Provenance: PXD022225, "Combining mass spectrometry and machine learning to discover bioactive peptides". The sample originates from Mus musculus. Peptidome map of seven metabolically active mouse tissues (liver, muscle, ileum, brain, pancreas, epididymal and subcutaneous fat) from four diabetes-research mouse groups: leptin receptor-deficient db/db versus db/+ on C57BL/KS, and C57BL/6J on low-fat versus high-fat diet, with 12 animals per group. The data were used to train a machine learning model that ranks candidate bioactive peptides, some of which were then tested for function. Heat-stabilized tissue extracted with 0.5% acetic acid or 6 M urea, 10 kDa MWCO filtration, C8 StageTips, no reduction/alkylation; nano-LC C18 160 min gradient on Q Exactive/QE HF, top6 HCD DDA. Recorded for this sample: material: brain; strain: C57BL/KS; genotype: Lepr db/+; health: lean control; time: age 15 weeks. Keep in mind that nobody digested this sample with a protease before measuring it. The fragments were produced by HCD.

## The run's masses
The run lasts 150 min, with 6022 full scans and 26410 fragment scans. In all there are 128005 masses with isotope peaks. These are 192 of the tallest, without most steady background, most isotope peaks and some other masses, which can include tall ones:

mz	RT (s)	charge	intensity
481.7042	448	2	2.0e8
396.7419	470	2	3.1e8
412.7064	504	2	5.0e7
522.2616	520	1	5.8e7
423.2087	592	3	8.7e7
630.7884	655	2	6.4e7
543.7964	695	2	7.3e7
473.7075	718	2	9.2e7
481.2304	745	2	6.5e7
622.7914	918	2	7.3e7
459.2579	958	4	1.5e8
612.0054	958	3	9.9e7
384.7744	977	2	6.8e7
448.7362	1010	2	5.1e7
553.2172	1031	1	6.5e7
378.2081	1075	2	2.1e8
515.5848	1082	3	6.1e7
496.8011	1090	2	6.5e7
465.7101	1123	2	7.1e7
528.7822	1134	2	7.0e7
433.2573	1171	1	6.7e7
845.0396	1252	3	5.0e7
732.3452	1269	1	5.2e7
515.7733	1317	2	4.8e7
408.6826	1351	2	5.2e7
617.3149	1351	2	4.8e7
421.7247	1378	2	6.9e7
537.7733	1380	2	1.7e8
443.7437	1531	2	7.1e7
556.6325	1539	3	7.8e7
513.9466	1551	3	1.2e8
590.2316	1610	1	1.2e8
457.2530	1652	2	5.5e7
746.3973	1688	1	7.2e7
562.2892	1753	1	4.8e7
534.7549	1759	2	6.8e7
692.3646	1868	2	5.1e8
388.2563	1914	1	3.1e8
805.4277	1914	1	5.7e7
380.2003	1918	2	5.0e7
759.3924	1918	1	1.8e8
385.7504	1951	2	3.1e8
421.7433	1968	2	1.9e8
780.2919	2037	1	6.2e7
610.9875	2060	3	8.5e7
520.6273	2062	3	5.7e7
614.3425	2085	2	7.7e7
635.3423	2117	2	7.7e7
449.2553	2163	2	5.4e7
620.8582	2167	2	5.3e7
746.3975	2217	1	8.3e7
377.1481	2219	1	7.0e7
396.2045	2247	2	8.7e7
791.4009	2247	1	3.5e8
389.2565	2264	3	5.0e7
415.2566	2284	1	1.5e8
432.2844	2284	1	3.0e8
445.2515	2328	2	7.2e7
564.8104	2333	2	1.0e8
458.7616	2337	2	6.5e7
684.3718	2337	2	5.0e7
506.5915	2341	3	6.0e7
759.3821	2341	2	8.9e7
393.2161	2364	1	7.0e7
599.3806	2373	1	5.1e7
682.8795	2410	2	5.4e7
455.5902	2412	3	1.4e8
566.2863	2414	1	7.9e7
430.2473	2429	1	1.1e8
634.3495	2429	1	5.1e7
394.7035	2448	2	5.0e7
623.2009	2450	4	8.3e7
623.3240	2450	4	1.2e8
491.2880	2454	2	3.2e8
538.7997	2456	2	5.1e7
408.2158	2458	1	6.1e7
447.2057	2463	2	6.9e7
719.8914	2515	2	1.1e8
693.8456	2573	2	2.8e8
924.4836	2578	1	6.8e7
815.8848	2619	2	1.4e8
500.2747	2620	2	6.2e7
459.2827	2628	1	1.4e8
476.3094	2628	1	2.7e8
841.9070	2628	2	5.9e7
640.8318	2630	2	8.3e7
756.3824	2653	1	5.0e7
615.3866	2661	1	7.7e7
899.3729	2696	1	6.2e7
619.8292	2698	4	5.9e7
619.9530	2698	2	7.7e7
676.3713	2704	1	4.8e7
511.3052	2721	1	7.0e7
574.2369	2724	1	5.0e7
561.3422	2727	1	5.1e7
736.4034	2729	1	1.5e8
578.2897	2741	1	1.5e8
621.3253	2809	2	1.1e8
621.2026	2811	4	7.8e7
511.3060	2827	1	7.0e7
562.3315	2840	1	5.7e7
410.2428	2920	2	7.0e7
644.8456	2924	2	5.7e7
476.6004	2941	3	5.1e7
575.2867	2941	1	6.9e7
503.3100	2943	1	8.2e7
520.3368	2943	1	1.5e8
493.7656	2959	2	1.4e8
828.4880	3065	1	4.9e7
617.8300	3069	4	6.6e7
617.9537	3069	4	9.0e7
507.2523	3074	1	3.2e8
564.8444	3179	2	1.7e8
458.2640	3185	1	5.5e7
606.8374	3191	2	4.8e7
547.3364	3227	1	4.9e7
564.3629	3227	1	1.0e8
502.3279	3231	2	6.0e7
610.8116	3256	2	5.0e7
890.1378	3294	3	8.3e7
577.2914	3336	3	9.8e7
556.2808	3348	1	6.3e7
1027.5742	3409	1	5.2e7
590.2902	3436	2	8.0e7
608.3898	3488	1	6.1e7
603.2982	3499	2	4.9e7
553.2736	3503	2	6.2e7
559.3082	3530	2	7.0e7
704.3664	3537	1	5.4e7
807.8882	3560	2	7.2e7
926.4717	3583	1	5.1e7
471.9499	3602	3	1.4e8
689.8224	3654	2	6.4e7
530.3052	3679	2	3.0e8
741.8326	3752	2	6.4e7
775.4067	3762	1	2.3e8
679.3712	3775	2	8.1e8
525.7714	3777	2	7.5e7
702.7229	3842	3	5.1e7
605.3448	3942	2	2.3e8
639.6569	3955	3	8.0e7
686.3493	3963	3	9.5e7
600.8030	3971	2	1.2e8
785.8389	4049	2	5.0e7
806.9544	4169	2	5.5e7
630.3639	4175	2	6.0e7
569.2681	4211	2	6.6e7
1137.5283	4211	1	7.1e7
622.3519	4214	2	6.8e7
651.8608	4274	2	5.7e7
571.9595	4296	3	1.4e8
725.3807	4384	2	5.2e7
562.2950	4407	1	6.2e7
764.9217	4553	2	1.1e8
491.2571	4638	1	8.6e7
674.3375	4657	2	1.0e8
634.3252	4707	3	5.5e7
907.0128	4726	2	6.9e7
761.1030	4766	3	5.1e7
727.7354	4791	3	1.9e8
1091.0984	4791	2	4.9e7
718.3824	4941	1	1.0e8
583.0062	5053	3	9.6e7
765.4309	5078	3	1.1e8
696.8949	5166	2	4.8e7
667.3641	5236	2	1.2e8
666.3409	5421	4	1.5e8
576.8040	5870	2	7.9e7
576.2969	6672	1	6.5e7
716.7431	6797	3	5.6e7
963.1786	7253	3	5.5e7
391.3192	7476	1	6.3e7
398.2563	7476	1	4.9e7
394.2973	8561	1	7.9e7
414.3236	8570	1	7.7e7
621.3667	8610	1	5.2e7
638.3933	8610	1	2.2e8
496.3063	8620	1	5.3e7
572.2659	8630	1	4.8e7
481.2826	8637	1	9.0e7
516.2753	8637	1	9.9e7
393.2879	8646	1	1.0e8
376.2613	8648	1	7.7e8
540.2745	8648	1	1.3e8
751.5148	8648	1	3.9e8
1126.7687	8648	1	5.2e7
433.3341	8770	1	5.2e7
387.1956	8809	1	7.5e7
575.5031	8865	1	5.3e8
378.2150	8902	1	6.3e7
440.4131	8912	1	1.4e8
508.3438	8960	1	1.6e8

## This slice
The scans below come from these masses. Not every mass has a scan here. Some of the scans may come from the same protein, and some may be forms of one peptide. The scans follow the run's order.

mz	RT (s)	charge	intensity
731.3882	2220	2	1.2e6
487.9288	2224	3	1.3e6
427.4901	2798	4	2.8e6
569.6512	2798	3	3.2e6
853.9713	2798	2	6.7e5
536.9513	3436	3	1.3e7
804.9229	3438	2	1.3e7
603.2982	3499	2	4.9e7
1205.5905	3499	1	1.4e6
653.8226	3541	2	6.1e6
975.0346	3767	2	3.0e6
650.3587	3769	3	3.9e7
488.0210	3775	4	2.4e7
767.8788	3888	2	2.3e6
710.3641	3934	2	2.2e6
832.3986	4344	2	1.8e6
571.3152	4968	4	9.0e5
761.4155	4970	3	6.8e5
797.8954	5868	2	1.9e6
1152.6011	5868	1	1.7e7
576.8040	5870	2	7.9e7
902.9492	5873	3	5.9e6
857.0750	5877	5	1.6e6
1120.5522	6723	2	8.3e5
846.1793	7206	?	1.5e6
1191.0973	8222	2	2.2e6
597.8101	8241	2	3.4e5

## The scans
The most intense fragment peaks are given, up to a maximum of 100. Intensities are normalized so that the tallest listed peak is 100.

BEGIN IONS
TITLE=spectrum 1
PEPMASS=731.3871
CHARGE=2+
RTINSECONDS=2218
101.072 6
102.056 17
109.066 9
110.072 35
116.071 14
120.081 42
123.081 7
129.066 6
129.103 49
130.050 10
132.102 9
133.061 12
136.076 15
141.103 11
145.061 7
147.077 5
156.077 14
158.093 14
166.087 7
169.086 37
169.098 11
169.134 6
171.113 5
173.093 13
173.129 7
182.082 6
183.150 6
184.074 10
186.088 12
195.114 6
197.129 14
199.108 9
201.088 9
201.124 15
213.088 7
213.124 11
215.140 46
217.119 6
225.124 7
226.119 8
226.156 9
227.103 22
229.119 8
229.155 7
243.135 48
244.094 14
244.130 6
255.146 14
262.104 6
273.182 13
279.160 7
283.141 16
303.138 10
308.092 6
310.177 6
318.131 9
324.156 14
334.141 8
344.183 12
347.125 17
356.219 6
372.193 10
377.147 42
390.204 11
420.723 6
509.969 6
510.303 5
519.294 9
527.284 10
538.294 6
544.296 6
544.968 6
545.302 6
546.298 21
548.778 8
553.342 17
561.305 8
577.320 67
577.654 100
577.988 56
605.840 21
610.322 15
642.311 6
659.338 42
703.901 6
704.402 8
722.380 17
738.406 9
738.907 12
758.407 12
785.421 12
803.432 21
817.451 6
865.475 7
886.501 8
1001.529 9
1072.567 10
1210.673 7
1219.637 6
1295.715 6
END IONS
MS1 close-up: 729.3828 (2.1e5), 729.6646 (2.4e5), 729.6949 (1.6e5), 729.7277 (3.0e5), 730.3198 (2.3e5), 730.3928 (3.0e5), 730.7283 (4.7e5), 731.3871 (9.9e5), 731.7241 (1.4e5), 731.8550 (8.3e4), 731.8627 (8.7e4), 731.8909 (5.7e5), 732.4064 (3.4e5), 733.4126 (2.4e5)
ID: ELFADKVPKTAEN (0.99)
Labelled peaks:
- b2, 243.135
- a2, 215.140
- immonium F, 120.081
- y6, 659.338
- b7, 803.432
- precursor-H2O²⁺, 722.380
- a1, 102.056
- y11²⁺, 610.322
- y2-H2O, 244.094
- y7, 758.407
- b7-H2O, 785.421
- y1, 133.061
- b3, 390.204
- PKTAE internal, 527.284
- b3-H2O, 372.193
- y10, 1072.567
- y9, 1001.529
- FAD internal, 334.141
- y8, 886.501
- b2-H2O, 225.124
- y6-NH3, 642.311
- y2, 262.104
- y11, 1219.637

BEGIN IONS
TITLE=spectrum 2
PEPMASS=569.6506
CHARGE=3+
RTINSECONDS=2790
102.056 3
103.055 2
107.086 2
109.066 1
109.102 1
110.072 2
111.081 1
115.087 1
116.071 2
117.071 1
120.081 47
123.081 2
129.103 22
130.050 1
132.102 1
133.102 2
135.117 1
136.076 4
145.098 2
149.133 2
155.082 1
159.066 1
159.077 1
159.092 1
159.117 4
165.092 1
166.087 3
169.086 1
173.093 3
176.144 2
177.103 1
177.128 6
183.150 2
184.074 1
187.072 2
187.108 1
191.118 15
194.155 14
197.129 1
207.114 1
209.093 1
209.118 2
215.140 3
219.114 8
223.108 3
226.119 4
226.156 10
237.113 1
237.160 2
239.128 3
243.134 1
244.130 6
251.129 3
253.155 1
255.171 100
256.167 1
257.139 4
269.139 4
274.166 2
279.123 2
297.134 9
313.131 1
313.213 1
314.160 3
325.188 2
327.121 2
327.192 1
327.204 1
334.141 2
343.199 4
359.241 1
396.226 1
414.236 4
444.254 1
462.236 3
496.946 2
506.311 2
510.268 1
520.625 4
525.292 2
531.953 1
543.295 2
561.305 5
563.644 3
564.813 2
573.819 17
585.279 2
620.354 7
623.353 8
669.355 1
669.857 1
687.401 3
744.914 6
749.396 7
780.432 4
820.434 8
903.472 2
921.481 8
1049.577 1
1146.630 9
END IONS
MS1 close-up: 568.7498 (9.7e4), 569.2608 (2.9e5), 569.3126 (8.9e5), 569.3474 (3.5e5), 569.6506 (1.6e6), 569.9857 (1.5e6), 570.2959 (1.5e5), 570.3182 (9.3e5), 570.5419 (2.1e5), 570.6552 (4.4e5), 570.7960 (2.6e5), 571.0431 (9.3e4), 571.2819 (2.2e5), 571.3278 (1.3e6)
ID: FADKVPKTAENFRAL (0.99)
Labelled peaks:
- immonium F, 120.081
- y10²⁺, 573.819
- a2, 191.118
- y10, 1146.630
- y7, 820.434
- b2, 219.114
- y8, 921.481
- y11²⁺, 623.353
- y6, 749.396
- y5, 620.354
- y13²⁺, 744.914
- b5, 561.305
- y14²⁺, 780.432
- y14³⁺, 520.625
- DKV internal, 343.199
- ADKV internal, 414.236
- b4, 462.236
- immonium E, 102.056
- b4-NH3²⁺, 223.108
- y12²⁺, 687.401
- precursor-H2O³⁺, 563.644
- b3, 334.141
- y4, 506.311
- y13³⁺, 496.946
- y10-H2O²⁺, 564.813
- b5-H2O, 543.295
- y8-H2O, 903.472
- y9²⁺, 525.292
- b8²⁺, 444.254
- y1, 132.102
- y3, 359.241
- PKT internal, 327.204
- y9, 1049.577

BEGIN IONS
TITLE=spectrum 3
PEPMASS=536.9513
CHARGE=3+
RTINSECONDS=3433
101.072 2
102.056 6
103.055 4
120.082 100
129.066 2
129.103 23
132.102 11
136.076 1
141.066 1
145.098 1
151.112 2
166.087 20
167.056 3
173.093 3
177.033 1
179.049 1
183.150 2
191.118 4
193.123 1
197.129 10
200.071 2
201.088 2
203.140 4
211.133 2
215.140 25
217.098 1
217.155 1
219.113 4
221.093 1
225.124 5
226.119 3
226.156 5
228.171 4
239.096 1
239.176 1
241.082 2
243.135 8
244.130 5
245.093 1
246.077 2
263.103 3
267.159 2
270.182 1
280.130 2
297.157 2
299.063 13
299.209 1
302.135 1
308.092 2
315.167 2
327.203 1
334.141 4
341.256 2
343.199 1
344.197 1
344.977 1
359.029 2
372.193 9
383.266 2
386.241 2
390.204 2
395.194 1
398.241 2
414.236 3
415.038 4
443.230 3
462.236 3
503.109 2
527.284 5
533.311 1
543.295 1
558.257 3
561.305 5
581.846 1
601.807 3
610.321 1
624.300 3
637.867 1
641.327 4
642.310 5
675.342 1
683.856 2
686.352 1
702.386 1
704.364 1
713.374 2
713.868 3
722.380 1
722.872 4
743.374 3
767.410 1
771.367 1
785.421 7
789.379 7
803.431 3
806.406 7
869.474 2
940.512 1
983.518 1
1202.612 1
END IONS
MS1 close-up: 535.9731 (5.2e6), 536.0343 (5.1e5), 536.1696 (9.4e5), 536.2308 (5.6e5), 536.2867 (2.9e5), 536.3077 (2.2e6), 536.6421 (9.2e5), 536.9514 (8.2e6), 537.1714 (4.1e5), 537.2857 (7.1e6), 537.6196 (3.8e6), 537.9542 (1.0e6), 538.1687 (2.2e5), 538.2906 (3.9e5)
Relative to scan 1, this peptide measures about 147.07 Da heavier. The peaks in common include that scan's b2, b3 and b7. Shifted by that mass, divided by the ion's charge: scan 1's y1 to 280.130 (y2 here), y6 to 806.406 (y7 here), y11²⁺ to 683.856 (y12²⁺ here).
ID: ELFADKVPKTAENF (0.90)
Labelled peaks:
- immonium F, 120.082
- a2, 215.140
- y1, 166.087
- VP internal, 197.129
- b3-H2O, 372.193
- b2, 243.135
- b7-H2O, 785.421
- y7-NH3, 789.379
- y7, 806.406
- a1, 102.056
- DK internal, 244.130
- PK internal, 226.156
- b2-H2O, 225.124
- PKTAE internal, 527.284
- FAD internal, 334.141
- PKTAEN internal, 641.327
- FA-CO internal, 191.118
- KV internal, 228.171
- FA internal, 219.113
- TA internal, 173.093
- ADKV internal, 414.236
- y2-NH3, 263.103
- b13-NH3²⁺, 713.868
- b5-H2O, 558.257
- b7, 803.431
- y11-NH3²⁺, 601.807
- FADK internal, 462.236
- b4-H2O, 443.230
- ADK internal, 315.167
- y12²⁺, 683.856
- y2, 280.130
- AE internal, 201.088
- b3, 390.204
- b13-H2O²⁺, 713.374
- PKTA internal, 398.241
- y12-NH3²⁺, 675.342
- b13²⁺, 722.380
- b6-H2O, 686.352
- DKV internal, 343.199
- TA-CO internal, 145.098
- y11²⁺, 610.321
- PKT internal, 327.203
- y11-NH3, 1202.612
- y7-NH3²⁺, 395.194
- TAE internal, 302.135
- b6, 704.364

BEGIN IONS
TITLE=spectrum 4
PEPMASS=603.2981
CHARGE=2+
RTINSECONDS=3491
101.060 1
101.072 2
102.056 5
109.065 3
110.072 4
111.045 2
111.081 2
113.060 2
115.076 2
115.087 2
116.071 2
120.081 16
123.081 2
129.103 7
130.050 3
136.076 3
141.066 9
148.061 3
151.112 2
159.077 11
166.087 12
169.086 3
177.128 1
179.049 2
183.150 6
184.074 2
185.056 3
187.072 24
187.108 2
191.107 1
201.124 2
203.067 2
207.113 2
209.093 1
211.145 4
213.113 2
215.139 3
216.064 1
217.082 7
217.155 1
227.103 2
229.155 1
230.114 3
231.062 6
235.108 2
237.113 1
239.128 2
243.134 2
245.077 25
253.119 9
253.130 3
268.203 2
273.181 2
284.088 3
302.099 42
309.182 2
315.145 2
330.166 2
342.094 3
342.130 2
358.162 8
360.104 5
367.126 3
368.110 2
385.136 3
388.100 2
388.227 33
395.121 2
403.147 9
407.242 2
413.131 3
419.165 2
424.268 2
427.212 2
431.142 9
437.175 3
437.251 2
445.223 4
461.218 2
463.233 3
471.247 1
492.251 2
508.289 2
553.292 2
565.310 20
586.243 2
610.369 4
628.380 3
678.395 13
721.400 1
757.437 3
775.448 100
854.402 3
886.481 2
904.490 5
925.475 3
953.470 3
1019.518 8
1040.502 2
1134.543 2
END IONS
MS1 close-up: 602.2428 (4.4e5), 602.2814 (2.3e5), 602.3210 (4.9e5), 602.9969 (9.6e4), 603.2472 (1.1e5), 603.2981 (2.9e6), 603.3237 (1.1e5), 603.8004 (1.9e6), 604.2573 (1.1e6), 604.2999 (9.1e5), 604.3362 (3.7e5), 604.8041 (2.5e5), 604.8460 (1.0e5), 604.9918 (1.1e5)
ID: ADDEPLGRVSF (0.99)
Labelled peaks:
- y7, 775.448
- b3, 302.099
- y7²⁺, 388.227
- DE internal, 245.077
- b2, 187.072
- y5, 565.310
- immonium F, 120.081
- y6, 678.395
- y1, 166.087
- a2, 159.077
- y2, 253.119
- a4, 403.147
- b4, 431.142
- y9, 1019.518
- DE-CO internal, 217.082
- PL-CO internal, 183.150
- DD internal, 231.062
- y8, 904.490
- DDE internal, 360.104
- immonium E, 102.056
- PL internal, 211.145
- PLGRVS internal, 610.369
- b8, 854.402
- DDE-H2O internal, 342.094
- b4-H2O, 413.131
- b3-H2O, 284.088
- b9, 953.470
- y7-H2O, 757.437
- a9, 925.475
- y8-H2O, 886.481
- VS internal, 187.108
- y4, 508.289
- DEP internal, 342.130
- PLGR internal, 424.268
- EP internal, 227.103
- b10, 1040.502
- DD-CO internal, 203.067
- y10, 1134.543
- y2-H2O, 235.108
- EP-H2O internal, 209.093

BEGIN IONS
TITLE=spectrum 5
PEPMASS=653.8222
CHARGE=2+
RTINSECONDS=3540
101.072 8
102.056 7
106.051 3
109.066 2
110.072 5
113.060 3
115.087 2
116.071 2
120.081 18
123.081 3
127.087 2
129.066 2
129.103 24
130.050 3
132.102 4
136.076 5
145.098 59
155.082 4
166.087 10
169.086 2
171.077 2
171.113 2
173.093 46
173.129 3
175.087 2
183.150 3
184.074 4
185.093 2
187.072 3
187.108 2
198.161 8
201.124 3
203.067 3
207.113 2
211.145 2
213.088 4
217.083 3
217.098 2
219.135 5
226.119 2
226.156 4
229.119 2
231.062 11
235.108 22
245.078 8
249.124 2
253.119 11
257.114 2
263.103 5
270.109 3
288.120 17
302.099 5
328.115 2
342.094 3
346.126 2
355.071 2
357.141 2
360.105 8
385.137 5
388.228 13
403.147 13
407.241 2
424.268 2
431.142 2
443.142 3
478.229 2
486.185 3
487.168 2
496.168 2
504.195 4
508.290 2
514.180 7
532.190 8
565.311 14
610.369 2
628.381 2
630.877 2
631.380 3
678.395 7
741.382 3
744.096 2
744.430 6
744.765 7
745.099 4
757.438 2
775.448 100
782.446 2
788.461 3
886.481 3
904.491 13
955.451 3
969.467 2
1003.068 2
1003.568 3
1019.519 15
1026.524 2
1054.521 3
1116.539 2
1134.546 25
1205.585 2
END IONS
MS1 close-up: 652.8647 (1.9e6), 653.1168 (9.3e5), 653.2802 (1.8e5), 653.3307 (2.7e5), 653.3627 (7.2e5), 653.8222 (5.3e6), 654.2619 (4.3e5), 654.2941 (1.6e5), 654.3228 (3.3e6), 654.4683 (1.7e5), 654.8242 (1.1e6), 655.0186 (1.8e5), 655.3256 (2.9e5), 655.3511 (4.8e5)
Relative to scan 4, the neutral mass is about 101.05 Da heavier. Recurring here: that scan's y4, y5, y6, y7, y7²⁺, y8, y9 and y10. Shifted by that mass: scan 4's b2 to 288.120 (b3 here), b3 to 403.147 (b4 here), b4 to 532.190 (b5 here), b8 to 955.451 (b9 here), b9 to 1054.521 (b10 here).
ID: TADDEPLGRVSF (0.99)
Labelled peaks:
- y7, 775.448
- a2, 145.098
- b2, 173.093
- y10, 1134.546
- y2-H2O, 235.108
- immonium F, 120.081
- b3, 288.120
- y9, 1019.519
- y5, 565.311
- y8, 904.491
- b4, 403.147
- y7²⁺, 388.228
- DD internal, 231.062
- y2, 253.119
- y1, 166.087
- DDE internal, 360.105
- DE internal, 245.078
- b5, 532.190
- immonium E, 102.056
- b5-H2O, 514.180
- y6, 678.395
- ADD internal, 302.099
- b4-H2O, 385.137
- a5, 504.195
- b2-H2O, 155.082
- AD internal, 187.072
- b3-H2O, 270.109
- y8-H2O, 886.481
- PL-CO internal, 183.150
- DD-CO internal, 203.067
- b9, 955.451
- DE-CO internal, 217.083
- DDE-H2O internal, 342.094
- b10, 1054.521
- y11, 1205.585
- y4, 508.290
- ADDE internal, 431.142
- b9²⁺, 478.229
- PLGRVS internal, 610.369
- VS internal, 187.108
- a10, 1026.524
- LG internal, 171.113
- PLGR internal, 424.268
- y7-H2O, 757.438
- y10-H2O, 1116.539
- PL internal, 211.145

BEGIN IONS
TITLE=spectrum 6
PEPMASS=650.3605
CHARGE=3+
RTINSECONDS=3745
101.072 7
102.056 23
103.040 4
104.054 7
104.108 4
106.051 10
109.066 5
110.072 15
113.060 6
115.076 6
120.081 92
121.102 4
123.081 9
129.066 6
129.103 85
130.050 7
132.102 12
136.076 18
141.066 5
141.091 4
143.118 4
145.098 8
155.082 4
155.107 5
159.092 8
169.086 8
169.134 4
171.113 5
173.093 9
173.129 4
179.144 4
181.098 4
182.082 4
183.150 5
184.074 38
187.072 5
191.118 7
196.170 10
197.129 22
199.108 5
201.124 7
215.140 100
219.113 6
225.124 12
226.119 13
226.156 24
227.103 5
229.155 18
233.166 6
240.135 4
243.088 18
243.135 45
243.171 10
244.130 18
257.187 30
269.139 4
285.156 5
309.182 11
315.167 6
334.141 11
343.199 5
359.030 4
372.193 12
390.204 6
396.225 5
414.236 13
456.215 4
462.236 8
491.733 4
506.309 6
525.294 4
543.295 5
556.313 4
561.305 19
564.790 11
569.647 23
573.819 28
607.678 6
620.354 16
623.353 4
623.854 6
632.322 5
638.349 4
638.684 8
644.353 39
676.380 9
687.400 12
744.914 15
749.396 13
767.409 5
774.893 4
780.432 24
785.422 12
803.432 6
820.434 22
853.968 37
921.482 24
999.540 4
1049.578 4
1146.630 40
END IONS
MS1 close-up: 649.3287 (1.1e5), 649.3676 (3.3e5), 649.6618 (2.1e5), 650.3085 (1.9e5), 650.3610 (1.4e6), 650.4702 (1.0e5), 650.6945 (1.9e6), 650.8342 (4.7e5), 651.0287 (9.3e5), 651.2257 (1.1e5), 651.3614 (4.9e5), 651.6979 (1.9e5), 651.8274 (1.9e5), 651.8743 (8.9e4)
Relative to scan 2, this peptide measures about 242.13 Da heavier. Recurring here: that scan's y9, y9²⁺, y10, y10²⁺, y11²⁺, y12²⁺, y13²⁺ and y14²⁺. Shifted by that mass: that scan's b5 to 803.432 (b7 here).
ID: ELFADKVPKTAENFRAL (0.99)
Labelled peaks:
- a2, 215.140
- immonium F, 120.081
- b2, 243.135
- y10, 1146.630
- precursor-H2O³⁺, 644.353
- y15²⁺, 853.968
- y10²⁺, 573.819
- y8, 921.482
- y14²⁺, 780.432
- PK internal, 226.156
- a1, 102.056
- y15³⁺, 569.647
- VP internal, 197.129
- y7, 820.434
- DK internal, 244.130
- y5, 620.354
- y13²⁺, 744.914
- y6, 749.396
- ADKV internal, 414.236
- b2-H2O, 225.124
- y1, 132.102
- b7-H2O, 785.422
- b3-H2O, 372.193
- y12²⁺, 687.400
- FAD internal, 334.141
- TA internal, 173.093
- TA-CO internal, 145.098
- FADK internal, 462.236
- FA-CO internal, 191.118
- ADK internal, 315.167
- b7, 803.432
- b3, 390.204
- y11²⁺ isotope, 623.854
- y4, 506.309
- FA internal, 219.113
- DKV internal, 343.199
- AD internal, 187.072
- y11²⁺, 623.353
- TA-H2O internal, 155.082
- y9²⁺, 525.294
- b10-H2O²⁺, 556.313
- y9, 1049.578
- VP-CO internal, 169.134

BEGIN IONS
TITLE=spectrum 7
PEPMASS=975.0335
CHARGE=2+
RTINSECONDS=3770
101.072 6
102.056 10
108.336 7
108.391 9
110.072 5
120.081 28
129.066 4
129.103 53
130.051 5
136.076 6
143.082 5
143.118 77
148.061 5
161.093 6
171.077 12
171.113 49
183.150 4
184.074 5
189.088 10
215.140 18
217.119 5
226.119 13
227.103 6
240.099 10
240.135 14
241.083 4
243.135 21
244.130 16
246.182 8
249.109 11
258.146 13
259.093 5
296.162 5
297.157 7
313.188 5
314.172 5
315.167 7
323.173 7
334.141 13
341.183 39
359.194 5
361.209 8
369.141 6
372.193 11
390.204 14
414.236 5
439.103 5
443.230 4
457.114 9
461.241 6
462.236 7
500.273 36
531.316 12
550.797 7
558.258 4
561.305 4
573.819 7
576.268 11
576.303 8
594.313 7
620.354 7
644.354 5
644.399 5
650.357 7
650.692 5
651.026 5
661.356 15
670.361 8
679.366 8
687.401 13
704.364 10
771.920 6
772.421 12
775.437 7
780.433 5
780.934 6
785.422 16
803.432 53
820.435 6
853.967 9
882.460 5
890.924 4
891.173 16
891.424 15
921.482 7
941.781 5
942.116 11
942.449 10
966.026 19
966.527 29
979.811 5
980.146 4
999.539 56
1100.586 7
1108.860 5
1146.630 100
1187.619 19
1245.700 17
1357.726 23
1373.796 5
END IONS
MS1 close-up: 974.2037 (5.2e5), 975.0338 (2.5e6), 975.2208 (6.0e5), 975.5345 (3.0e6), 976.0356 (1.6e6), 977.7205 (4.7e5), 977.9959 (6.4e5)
Same neutral mass as scan 6, at another charge and at about the same time. The peaks in common include that scan's y5, y7, y8, y10, y10²⁺, y12²⁺, y14²⁺ and y15²⁺.
ID: ELFADKVPKTAENFRAL (0.99)
Labelled peaks:
- y10, 1146.630
- b7, 803.432
- precursor-NH3²⁺, 966.527
- immonium F, 120.081
- b2, 243.135
- precursor-H2O²⁺, 966.026
- a2, 215.140
- y11, 1245.700
- b7-H2O, 785.422
- b3, 390.204
- y12²⁺, 687.401
- FAD internal, 334.141
- b5, 576.268
- b3-H2O, 372.193
- a1, 102.056
- b6, 704.364
- y15²⁺, 853.967
- ADK internal, 315.167
- y5, 620.354
- y10²⁺, 573.819
- FADK internal, 462.236
- a7, 775.437
- y8, 921.482
- y14-NH3²⁺, 771.920
- y14²⁺ isotope, 780.934
- b4, 461.241
- y7, 820.435
- y14²⁺, 780.433
- y12, 1373.796
- ADKV internal, 414.236
- b4-H2O, 443.230
- b5-H2O, 558.258

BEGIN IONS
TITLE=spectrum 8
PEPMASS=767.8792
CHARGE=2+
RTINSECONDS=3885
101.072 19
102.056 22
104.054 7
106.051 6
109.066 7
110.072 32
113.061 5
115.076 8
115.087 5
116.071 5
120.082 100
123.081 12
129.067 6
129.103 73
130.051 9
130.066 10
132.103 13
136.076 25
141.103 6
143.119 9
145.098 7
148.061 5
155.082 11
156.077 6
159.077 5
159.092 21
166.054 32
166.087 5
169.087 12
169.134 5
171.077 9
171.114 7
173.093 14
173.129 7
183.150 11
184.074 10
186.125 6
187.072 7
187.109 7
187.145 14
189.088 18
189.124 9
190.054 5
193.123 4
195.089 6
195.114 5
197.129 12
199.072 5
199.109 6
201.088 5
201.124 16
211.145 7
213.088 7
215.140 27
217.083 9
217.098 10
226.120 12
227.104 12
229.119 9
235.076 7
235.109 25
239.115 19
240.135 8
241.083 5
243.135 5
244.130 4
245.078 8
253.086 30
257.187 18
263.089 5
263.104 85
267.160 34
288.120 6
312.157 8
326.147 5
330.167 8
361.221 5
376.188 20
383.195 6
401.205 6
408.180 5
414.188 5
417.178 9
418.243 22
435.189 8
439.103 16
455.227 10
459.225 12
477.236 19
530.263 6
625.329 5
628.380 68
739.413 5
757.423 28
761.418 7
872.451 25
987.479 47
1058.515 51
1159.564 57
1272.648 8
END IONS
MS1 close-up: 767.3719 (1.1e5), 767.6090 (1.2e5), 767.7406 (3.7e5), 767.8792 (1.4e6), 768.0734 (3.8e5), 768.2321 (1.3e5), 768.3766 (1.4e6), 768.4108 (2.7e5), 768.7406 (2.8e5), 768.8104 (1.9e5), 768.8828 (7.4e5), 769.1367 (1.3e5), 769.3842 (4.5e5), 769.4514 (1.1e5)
ID: FDITADDEPLGRVS (0.99)
Labelled peaks:
- immonium F, 120.082
- b2, 263.104
- y6, 628.380
- y11, 1159.564
- y10, 1058.515
- y9, 987.479
- y7, 757.423
- y8, 872.451
- a2, 235.109
- y4, 418.243
- immonium E, 102.056
- b3, 376.188
- b4, 477.236
- b4-H2O, 459.225
- DIT-H2O internal, 312.157
- DIT internal, 330.167
- y12, 1272.648
- y2-H2O, 187.109
- DITA internal, 401.205
- TAD internal, 288.120
- b5-H2O, 530.263
- y1, 106.051
- y7-H2O, 739.413
- y3, 361.221

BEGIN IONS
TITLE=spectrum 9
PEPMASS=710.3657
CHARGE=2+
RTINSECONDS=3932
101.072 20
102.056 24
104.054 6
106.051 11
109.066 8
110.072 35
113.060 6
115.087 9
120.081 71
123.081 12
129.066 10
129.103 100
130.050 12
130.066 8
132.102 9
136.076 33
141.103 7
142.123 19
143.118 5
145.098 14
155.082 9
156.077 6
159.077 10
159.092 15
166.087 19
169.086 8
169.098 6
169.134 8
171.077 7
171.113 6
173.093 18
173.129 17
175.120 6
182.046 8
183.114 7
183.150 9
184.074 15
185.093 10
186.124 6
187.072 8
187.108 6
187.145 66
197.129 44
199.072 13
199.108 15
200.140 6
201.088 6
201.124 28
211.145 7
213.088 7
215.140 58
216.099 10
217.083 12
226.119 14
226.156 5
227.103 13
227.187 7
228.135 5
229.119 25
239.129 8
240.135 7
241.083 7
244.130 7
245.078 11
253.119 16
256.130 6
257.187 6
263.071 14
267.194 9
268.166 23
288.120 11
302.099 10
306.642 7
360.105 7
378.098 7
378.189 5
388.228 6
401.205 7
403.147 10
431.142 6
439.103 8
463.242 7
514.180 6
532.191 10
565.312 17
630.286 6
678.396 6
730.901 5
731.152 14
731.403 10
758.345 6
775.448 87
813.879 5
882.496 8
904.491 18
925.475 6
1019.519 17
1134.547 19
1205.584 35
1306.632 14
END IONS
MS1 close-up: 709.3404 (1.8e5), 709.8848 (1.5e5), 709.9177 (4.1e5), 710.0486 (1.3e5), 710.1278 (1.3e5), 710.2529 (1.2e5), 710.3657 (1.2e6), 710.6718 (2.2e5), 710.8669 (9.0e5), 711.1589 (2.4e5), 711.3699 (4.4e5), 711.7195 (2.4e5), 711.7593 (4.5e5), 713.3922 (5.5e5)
Against scan 5, this peptide measures about 113.09 Da heavier. Recurring here: scan 5's y5, y6, y7, y7²⁺, y8, y9, y10 and y11. Moved by the same mass: scan 5's b3 to 401.205 (b4 here).
ID: ITADDEPLGRVSF (0.99)
Labelled peaks:
- y7, 775.448
- immonium F, 120.081
- a2, 187.145
- b2, 215.140
- b2-H2O, 197.129
- y11, 1205.584
- immonium E, 102.056
- b3-H2O, 268.166
- y1, 166.087
- y10, 1134.547
- y8, 904.491
- y9, 1019.519
- y5, 565.312
- y2, 253.119
- y12, 1306.632
- TAD internal, 288.120
- TADD internal, 403.147
- ADD internal, 302.099
- DDE internal, 360.105
- b4, 401.205
- ADDE internal, 431.142
- y6, 678.396
- y7²⁺, 388.228

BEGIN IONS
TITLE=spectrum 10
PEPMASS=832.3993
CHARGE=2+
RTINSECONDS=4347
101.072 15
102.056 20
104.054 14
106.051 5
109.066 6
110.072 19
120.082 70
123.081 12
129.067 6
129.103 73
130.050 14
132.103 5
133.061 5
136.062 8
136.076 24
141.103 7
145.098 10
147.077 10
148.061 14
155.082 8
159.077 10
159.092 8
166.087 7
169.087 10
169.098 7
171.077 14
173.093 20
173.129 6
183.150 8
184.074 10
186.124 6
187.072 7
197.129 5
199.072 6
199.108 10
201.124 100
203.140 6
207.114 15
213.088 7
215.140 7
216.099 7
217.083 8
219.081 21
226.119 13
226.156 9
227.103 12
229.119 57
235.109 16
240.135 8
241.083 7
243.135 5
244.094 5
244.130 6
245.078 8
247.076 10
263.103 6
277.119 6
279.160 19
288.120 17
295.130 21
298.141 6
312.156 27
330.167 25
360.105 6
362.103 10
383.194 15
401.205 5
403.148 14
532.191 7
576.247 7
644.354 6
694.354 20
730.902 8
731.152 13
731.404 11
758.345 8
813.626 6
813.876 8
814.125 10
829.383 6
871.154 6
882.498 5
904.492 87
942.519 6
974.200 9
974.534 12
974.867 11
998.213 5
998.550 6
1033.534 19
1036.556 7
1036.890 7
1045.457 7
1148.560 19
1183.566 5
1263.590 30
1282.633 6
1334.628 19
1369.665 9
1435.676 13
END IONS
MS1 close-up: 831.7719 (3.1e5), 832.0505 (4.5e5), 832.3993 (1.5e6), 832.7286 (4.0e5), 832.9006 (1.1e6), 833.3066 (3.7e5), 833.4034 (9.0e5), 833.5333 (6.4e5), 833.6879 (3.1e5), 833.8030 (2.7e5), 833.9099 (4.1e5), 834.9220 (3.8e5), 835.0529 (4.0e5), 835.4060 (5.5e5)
ID: DITADDEPLGRVSFE (0.99)
Labelled peaks:
- a2, 201.124
- y8, 904.492
- immonium F, 120.082
- b2, 229.119
- y11, 1263.590
- b3-H2O, 312.156
- b3, 330.167
- y2, 295.130
- y6, 694.354
- immonium E, 102.056
- TA internal, 173.093
- y12, 1334.628
- y10, 1148.560
- y9, 1033.534
- TAD internal, 288.120
- SF internal, 235.109
- b4-H2O, 383.194
- SF-CO internal, 207.114
- y1, 148.061
- TADD internal, 403.148
- y1-H2O, 130.050
- y13, 1435.676
- EP internal, 227.103
- EP-CO internal, 199.108
- TA-CO internal, 145.098
- AD-CO internal, 159.077
- b13, 1369.665
- DE internal, 245.078
- TA-H2O internal, 155.082
- DE-CO internal, 217.083
- AD internal, 187.072
- IT internal, 215.140
- DDE internal, 360.105
- y2-H2O, 277.119
- b12, 1282.633
- IT-H2O internal, 197.129
- b11, 1183.566
- b4, 401.205

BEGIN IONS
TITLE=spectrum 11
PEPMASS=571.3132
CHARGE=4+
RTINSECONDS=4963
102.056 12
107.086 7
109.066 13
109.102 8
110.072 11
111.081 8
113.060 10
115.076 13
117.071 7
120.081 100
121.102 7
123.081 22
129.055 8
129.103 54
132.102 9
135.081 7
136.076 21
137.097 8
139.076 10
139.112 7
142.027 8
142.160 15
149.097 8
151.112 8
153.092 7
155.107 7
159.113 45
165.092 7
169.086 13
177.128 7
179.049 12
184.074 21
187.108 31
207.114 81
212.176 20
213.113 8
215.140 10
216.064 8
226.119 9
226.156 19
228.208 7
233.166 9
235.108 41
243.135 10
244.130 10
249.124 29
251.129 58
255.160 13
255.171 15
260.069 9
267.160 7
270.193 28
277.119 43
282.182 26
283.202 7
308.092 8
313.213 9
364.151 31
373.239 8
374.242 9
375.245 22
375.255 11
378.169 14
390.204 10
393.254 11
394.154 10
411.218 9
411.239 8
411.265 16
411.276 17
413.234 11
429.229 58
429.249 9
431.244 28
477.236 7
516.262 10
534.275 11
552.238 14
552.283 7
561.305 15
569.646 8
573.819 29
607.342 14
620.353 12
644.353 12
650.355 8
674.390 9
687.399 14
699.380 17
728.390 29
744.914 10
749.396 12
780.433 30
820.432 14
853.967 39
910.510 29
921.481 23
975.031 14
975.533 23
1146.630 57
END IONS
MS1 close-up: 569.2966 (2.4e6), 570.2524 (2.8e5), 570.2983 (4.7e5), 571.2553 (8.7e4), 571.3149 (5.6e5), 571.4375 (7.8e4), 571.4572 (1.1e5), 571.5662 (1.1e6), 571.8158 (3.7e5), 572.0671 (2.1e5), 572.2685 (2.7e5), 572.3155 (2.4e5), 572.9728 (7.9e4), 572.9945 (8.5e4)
Relative to scan 6, this peptide measures about 333.16 Da heavier. Shared peaks include scan 6's y8, y10, y10²⁺, y12²⁺, y13²⁺, y14²⁺, y15²⁺ and y15³⁺.
ID: VSFELFADKVPKTAENFRAL (0.99)
Labelled peaks:
- immonium F, 120.081
- y10, 1146.630
- a2, 159.113
- y15²⁺, 853.967
- SFE internal, 364.151
- b2, 187.108
- y14²⁺, 780.433
- y16²⁺, 910.510
- y10²⁺, 573.819
- y19³⁺, 728.390
- y8, 921.481
- y17²⁺ isotope, 975.533
- y18³⁺, 699.380
- y12²⁺, 687.399
- y7, 820.432
- y16³⁺, 607.342
- y17²⁺, 975.031
- y6, 749.396
- immonium E, 102.056
- y5, 620.353
- y13²⁺, 744.914
- FEL internal, 390.204
- y1, 132.102
- y17³⁺, 650.355
- y15³⁺, 569.646
- SFEL internal, 477.236

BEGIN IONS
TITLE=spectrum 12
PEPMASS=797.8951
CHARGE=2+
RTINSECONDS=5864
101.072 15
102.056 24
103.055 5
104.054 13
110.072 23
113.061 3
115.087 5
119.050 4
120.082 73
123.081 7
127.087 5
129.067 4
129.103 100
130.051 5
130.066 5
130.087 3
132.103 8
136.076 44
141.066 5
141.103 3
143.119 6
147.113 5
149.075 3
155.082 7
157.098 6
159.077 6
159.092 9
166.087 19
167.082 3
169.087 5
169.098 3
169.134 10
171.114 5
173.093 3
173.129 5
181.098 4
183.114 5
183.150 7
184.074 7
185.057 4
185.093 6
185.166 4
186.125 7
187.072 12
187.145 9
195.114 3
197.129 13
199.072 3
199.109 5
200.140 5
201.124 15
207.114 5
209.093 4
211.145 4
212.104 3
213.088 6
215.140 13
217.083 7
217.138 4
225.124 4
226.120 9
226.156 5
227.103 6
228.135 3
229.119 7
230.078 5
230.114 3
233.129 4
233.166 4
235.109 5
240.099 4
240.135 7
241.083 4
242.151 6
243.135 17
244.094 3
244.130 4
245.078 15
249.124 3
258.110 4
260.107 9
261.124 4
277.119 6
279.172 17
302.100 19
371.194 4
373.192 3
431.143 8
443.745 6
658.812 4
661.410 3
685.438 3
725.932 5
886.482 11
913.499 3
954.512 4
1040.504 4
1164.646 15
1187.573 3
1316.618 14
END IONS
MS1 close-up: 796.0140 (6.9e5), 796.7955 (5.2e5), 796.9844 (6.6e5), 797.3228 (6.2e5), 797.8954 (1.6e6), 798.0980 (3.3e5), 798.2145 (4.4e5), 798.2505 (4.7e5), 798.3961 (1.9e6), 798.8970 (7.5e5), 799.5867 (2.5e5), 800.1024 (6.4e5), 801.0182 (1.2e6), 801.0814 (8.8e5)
Compared with scan 4, the neutral mass is about 389.19 Da heavier. Recurring here: scan 4's b2, b3, b4, b10 and y1. Shifted by that mass: scan 4's y5 to 954.512 (y8 here), y7 to 1164.646 (y10 here).
ID: ADDEPLGRVSFELF (0.99)
Labelled peaks:
- immonium F, 120.082
- immonium E, 102.056
- y1, 166.087
- b3, 302.100
- y2, 279.172
- y10, 1164.646
- b12, 1316.618
- b2, 187.072
- b4, 431.143
- a2, 159.077
- y8, 954.512
- b10, 1040.504
- b12²⁺, 658.812
- b11, 1187.573

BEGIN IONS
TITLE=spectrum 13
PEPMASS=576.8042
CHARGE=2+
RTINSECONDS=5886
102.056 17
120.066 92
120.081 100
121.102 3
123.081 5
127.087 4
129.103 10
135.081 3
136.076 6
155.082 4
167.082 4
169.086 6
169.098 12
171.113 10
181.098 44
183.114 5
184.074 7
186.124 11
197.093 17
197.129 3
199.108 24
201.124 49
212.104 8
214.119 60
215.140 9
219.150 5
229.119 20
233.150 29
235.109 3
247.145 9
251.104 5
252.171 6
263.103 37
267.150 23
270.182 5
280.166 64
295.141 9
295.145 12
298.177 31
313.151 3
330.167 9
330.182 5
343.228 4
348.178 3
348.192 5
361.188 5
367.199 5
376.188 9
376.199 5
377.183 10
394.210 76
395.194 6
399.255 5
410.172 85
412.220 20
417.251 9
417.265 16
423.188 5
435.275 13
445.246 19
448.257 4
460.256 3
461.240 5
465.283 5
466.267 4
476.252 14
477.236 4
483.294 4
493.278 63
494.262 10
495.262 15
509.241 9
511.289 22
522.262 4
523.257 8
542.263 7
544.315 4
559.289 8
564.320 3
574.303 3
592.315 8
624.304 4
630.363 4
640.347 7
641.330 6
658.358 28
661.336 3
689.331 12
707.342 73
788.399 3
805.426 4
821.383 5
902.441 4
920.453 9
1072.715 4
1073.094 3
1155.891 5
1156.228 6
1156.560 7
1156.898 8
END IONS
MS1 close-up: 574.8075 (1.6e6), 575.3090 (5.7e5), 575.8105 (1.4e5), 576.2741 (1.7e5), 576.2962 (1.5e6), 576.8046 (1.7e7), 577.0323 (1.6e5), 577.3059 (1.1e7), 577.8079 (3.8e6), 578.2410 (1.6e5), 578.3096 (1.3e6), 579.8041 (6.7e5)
ID: VNPTVFFDIT (0.99)
Labelled peaks:
- immonium F, 120.081
- y1, 120.066
- FFD internal, 410.172
- b4-H2O, 394.210
- PTVFFD internal, 707.342
- PTV-H2O internal, 280.166
- b5-H2O, 493.278
- b2, 214.119
- TV internal, 201.124
- PT-H2O internal, 181.098
- FD internal, 263.103
- PTV internal, 298.177
- y2, 233.150
- b6, 658.358
- PT internal, 199.108
- FF-CO internal, 267.150
- b5, 511.289
- b4, 412.220
- DI internal, 229.119
- PTVF internal, 445.246
- y1-H2O, 102.056
- b2-NH3, 197.093
- TVFF internal, 495.262
- FF internal, 295.145
- a2, 186.124
- b5-NH3, 494.262
- PT-CO internal, 171.113
- b8, 920.453
- NPT-H2O internal, 295.141
- VF internal, 247.145
- y2-H2O, 215.140
- FDI internal, 376.188
- VFFD internal, 509.241
- y3-H2O, 330.167
- NP internal, 212.104
- PTVFF internal, 592.315
- FFDI internal, 523.257
- b6-H2O, 640.347
- b6-NH3, 641.330
- b4-NH3, 395.194
- VF-CO internal, 219.150
- TVF internal, 348.192
- TV-H2O internal, 183.114
- TVF-H2O internal, 330.182
- y4-H2O, 477.236
- b7, 805.426
- b8-H2O, 902.441
- a6, 630.363
- y5-H2O, 624.304
- a5, 483.294
- FD-CO internal, 235.109
- y3, 348.178
- NPT internal, 313.151
- b7-NH3, 788.399

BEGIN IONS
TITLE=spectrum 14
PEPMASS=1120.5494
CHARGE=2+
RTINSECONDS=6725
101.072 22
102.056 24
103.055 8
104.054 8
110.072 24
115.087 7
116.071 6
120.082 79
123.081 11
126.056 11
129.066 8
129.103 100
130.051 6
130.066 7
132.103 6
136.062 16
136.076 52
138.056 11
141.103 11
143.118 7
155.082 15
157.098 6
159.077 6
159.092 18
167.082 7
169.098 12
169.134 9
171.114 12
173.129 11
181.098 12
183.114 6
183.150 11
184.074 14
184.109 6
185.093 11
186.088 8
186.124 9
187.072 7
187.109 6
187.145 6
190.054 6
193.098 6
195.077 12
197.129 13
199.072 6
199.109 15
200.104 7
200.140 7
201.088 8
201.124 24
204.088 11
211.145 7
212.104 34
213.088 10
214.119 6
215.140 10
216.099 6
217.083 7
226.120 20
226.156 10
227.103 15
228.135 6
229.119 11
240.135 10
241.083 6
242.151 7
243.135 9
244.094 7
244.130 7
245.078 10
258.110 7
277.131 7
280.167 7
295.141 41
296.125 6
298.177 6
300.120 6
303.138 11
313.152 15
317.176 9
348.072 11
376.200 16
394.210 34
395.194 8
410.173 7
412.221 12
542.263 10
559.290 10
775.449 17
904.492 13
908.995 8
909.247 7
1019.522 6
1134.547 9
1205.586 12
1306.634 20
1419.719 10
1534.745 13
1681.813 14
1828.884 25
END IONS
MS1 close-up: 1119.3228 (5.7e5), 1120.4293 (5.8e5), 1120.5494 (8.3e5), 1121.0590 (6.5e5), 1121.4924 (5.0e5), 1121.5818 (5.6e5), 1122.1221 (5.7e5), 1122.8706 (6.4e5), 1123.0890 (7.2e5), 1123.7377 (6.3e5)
Relative to scan 9, this peptide measures about 820.37 Da heavier. Recurring here: that scan's y7, y8, y9, y10, y11 and y12.
ID: NPTVFFDITADDEPLGRVSF (0.90)
Labelled peaks:
- immonium F, 120.082
- b3-H2O, 295.141
- b2, 212.104
- b4-H2O, 394.210
- y16, 1828.884
- immonium E, 102.056
- y12, 1306.634
- y7, 775.449
- b3, 313.152
- y15, 1681.813
- y8, 904.492
- y14, 1534.745
- y11, 1205.586
- b2-NH3, 195.077
- b4, 412.221
- b5-NH3, 542.263
- b5, 559.290
- y13, 1419.719
- y10, 1134.547
- b4-NH3, 395.194
- FFD internal, 410.173
- PTV-H2O internal, 280.167
- a2, 184.109
- b3-NH3, 296.125
- y9, 1019.522
- PTV internal, 298.177

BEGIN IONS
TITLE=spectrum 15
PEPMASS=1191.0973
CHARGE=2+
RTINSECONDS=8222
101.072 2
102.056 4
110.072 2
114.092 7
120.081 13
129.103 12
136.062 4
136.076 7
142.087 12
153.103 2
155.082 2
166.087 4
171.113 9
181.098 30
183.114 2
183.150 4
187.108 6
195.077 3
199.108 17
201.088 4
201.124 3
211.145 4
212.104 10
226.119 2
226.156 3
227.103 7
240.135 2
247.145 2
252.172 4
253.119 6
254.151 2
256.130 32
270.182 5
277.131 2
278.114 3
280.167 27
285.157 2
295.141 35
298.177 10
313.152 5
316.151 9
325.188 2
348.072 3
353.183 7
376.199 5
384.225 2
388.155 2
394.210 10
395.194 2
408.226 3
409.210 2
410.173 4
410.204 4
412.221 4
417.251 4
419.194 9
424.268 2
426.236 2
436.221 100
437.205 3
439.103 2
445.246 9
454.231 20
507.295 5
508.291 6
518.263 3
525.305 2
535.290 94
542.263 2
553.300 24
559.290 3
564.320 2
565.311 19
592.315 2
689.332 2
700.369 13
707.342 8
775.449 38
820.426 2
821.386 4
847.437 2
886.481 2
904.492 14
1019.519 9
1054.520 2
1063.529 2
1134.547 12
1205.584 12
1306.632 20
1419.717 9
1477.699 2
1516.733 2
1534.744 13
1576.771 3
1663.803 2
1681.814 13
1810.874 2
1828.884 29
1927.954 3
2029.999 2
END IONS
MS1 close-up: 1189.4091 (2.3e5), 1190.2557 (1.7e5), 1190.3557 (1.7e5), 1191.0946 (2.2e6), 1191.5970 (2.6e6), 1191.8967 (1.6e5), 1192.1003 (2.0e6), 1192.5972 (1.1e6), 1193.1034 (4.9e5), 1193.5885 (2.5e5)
Against scan 14, the neutral mass is about 141.10 Da heavier. The peaks in common include scan 14's y9, y10, y11, y12, y13, y14, y15 and y16.
ID: [+42.0106]-VNPTVFFDITADDEPLGRVSF (0.99)
Labelled peaks:
- b4-H2O, 436.221
- b5-H2O, 535.290
- y7, 775.449
- NPT-H2O internal, 295.141
- b2, 256.130
- PT-H2O internal, 181.098
- y16, 1828.884
- PTV-H2O internal, 280.167
- b5, 553.300
- y12, 1306.632
- b4, 454.231
- y5, 565.311
- PT internal, 199.108
- y8, 904.492
- y15, 1681.814
- y14, 1534.744
- immonium F, 120.081
- b6, 700.369
- b1, 142.087
- y10, 1134.547
- y11, 1205.584
- PTV internal, 298.177
- NP internal, 212.104
- y9, 1019.519
- LG internal, 171.113
- y13, 1419.717
- PTVF internal, 445.246
- PTVFFD internal, 707.342
- a1, 114.092
- b3, 353.183
- EP internal, 227.103
- y2, 253.119
- y4, 508.291
- VS internal, 187.108
- NPT internal, 313.152
- PL internal, 211.145
- FFD internal, 410.173
- PL-CO internal, 183.150
- NPTV internal, 412.221
- immonium E, 102.056
- y1, 166.087
- y17, 1927.954
- TV internal, 201.124
- b4-NH3, 437.205
- a4, 426.236
- a5, 525.305
- a3, 325.188
- y15-H2O, 1663.803
- PTVFF internal, 592.315
- b18, 2029.999
- y19²⁺, 1063.529
- y19-H2O²⁺, 1054.520
- PLGR internal, 424.268
- b7, 847.437
- y16-H2O, 1810.874
- y14-H2O, 1516.733
- VF internal, 247.145
- y8-H2O, 886.481
- b13, 1477.699
- TV-H2O internal, 183.114

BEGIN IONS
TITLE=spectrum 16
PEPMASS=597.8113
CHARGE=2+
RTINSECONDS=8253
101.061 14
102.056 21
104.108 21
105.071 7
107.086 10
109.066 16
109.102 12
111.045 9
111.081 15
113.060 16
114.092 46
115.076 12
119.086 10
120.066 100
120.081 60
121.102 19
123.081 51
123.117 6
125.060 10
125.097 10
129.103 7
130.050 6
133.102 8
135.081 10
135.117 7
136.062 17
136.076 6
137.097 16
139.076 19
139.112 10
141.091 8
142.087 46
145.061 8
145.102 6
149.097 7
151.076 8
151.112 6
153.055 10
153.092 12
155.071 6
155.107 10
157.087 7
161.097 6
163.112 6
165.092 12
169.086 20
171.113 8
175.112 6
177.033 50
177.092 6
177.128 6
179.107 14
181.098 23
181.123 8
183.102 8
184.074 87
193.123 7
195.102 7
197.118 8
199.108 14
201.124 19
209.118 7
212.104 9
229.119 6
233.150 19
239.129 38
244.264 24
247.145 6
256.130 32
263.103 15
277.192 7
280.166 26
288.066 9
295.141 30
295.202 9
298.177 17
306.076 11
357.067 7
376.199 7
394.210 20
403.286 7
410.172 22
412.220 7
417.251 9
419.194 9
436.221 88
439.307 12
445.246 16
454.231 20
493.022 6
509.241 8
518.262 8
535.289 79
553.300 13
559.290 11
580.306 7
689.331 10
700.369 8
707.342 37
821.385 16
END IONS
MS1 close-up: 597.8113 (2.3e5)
Compared with scan 13, the neutral mass is about 42.01 Da heavier. The peaks in common include scan 13's y1 and y2. Shifted by that mass: scan 13's b2 to 256.130, b4 to 454.231, b5 to 553.300, b6 to 700.369.
ID: [+42.0106]-VNPTVFFDIT (0.99)
Labelled peaks:
- y1, 120.066
- b4-H2O, 436.221
- b5-H2O, 535.289
- immonium F, 120.081
- a1, 114.092
- b1, 142.087
- PTVFFD internal, 707.342
- b2, 256.130
- PTV-H2O internal, 280.166
- FFD internal, 410.172
- y1-H2O, 102.056
- b4, 454.231
- y2, 233.150
- PTV internal, 298.177
- PTVF internal, 445.246
- b5, 553.300
- VFFD internal, 509.241
- b6, 700.369
- NPTV internal, 412.220

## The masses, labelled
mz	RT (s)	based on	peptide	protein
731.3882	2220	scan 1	ELFADKVPKTAEN	Ppia
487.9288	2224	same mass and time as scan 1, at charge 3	ELFADKVPKTAEN	Ppia
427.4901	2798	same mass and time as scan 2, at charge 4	FADKVPKTAENFRAL	Ppia
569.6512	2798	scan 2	FADKVPKTAENFRAL	Ppia
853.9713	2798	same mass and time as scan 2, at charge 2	FADKVPKTAENFRAL	Ppia
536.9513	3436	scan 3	ELFADKVPKTAENF	Ppia
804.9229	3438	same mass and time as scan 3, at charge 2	ELFADKVPKTAENF	Ppia
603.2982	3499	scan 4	ADDEPLGRVSF	Ppia
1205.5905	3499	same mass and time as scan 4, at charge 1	ADDEPLGRVSF	Ppia
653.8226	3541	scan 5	TADDEPLGRVSF	Ppia
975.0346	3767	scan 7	ELFADKVPKTAENFRAL	Ppia
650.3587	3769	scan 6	ELFADKVPKTAENFRAL	Ppia
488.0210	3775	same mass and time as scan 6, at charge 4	ELFADKVPKTAENFRAL	Ppia
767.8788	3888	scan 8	FDITADDEPLGRVS	Ppia
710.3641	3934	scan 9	ITADDEPLGRVSF	Ppia
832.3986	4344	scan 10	DITADDEPLGRVSFE	Ppia
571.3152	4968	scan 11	VSFELFADKVPKTAENFRAL	Ppia
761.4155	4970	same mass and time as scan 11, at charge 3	VSFELFADKVPKTAENFRAL	Ppia
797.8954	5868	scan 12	ADDEPLGRVSFELF	Ppia
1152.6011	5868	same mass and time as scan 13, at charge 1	VNPTVFFDIT	Ppia
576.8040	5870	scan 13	VNPTVFFDIT	Ppia
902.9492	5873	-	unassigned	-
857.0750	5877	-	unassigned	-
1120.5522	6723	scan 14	NPTVFFDITADDEPLGRVSF	Ppia
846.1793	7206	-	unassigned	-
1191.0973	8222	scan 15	[+42.0106]-VNPTVFFDITADDEPLGRVSF	Ppia
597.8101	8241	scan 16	[+42.0106]-VNPTVFFDIT	Ppia

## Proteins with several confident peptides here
- Scans 1, 2, 3, 4, 5, 6, 7, 8, 9, 10, 11, 12, 13, 14, 15 and 16: 14 peptides of Peptidyl-prolyl cis-trans isomerase A (Ppia, P17742). These scans cover residues 2-39 of its 164 residues.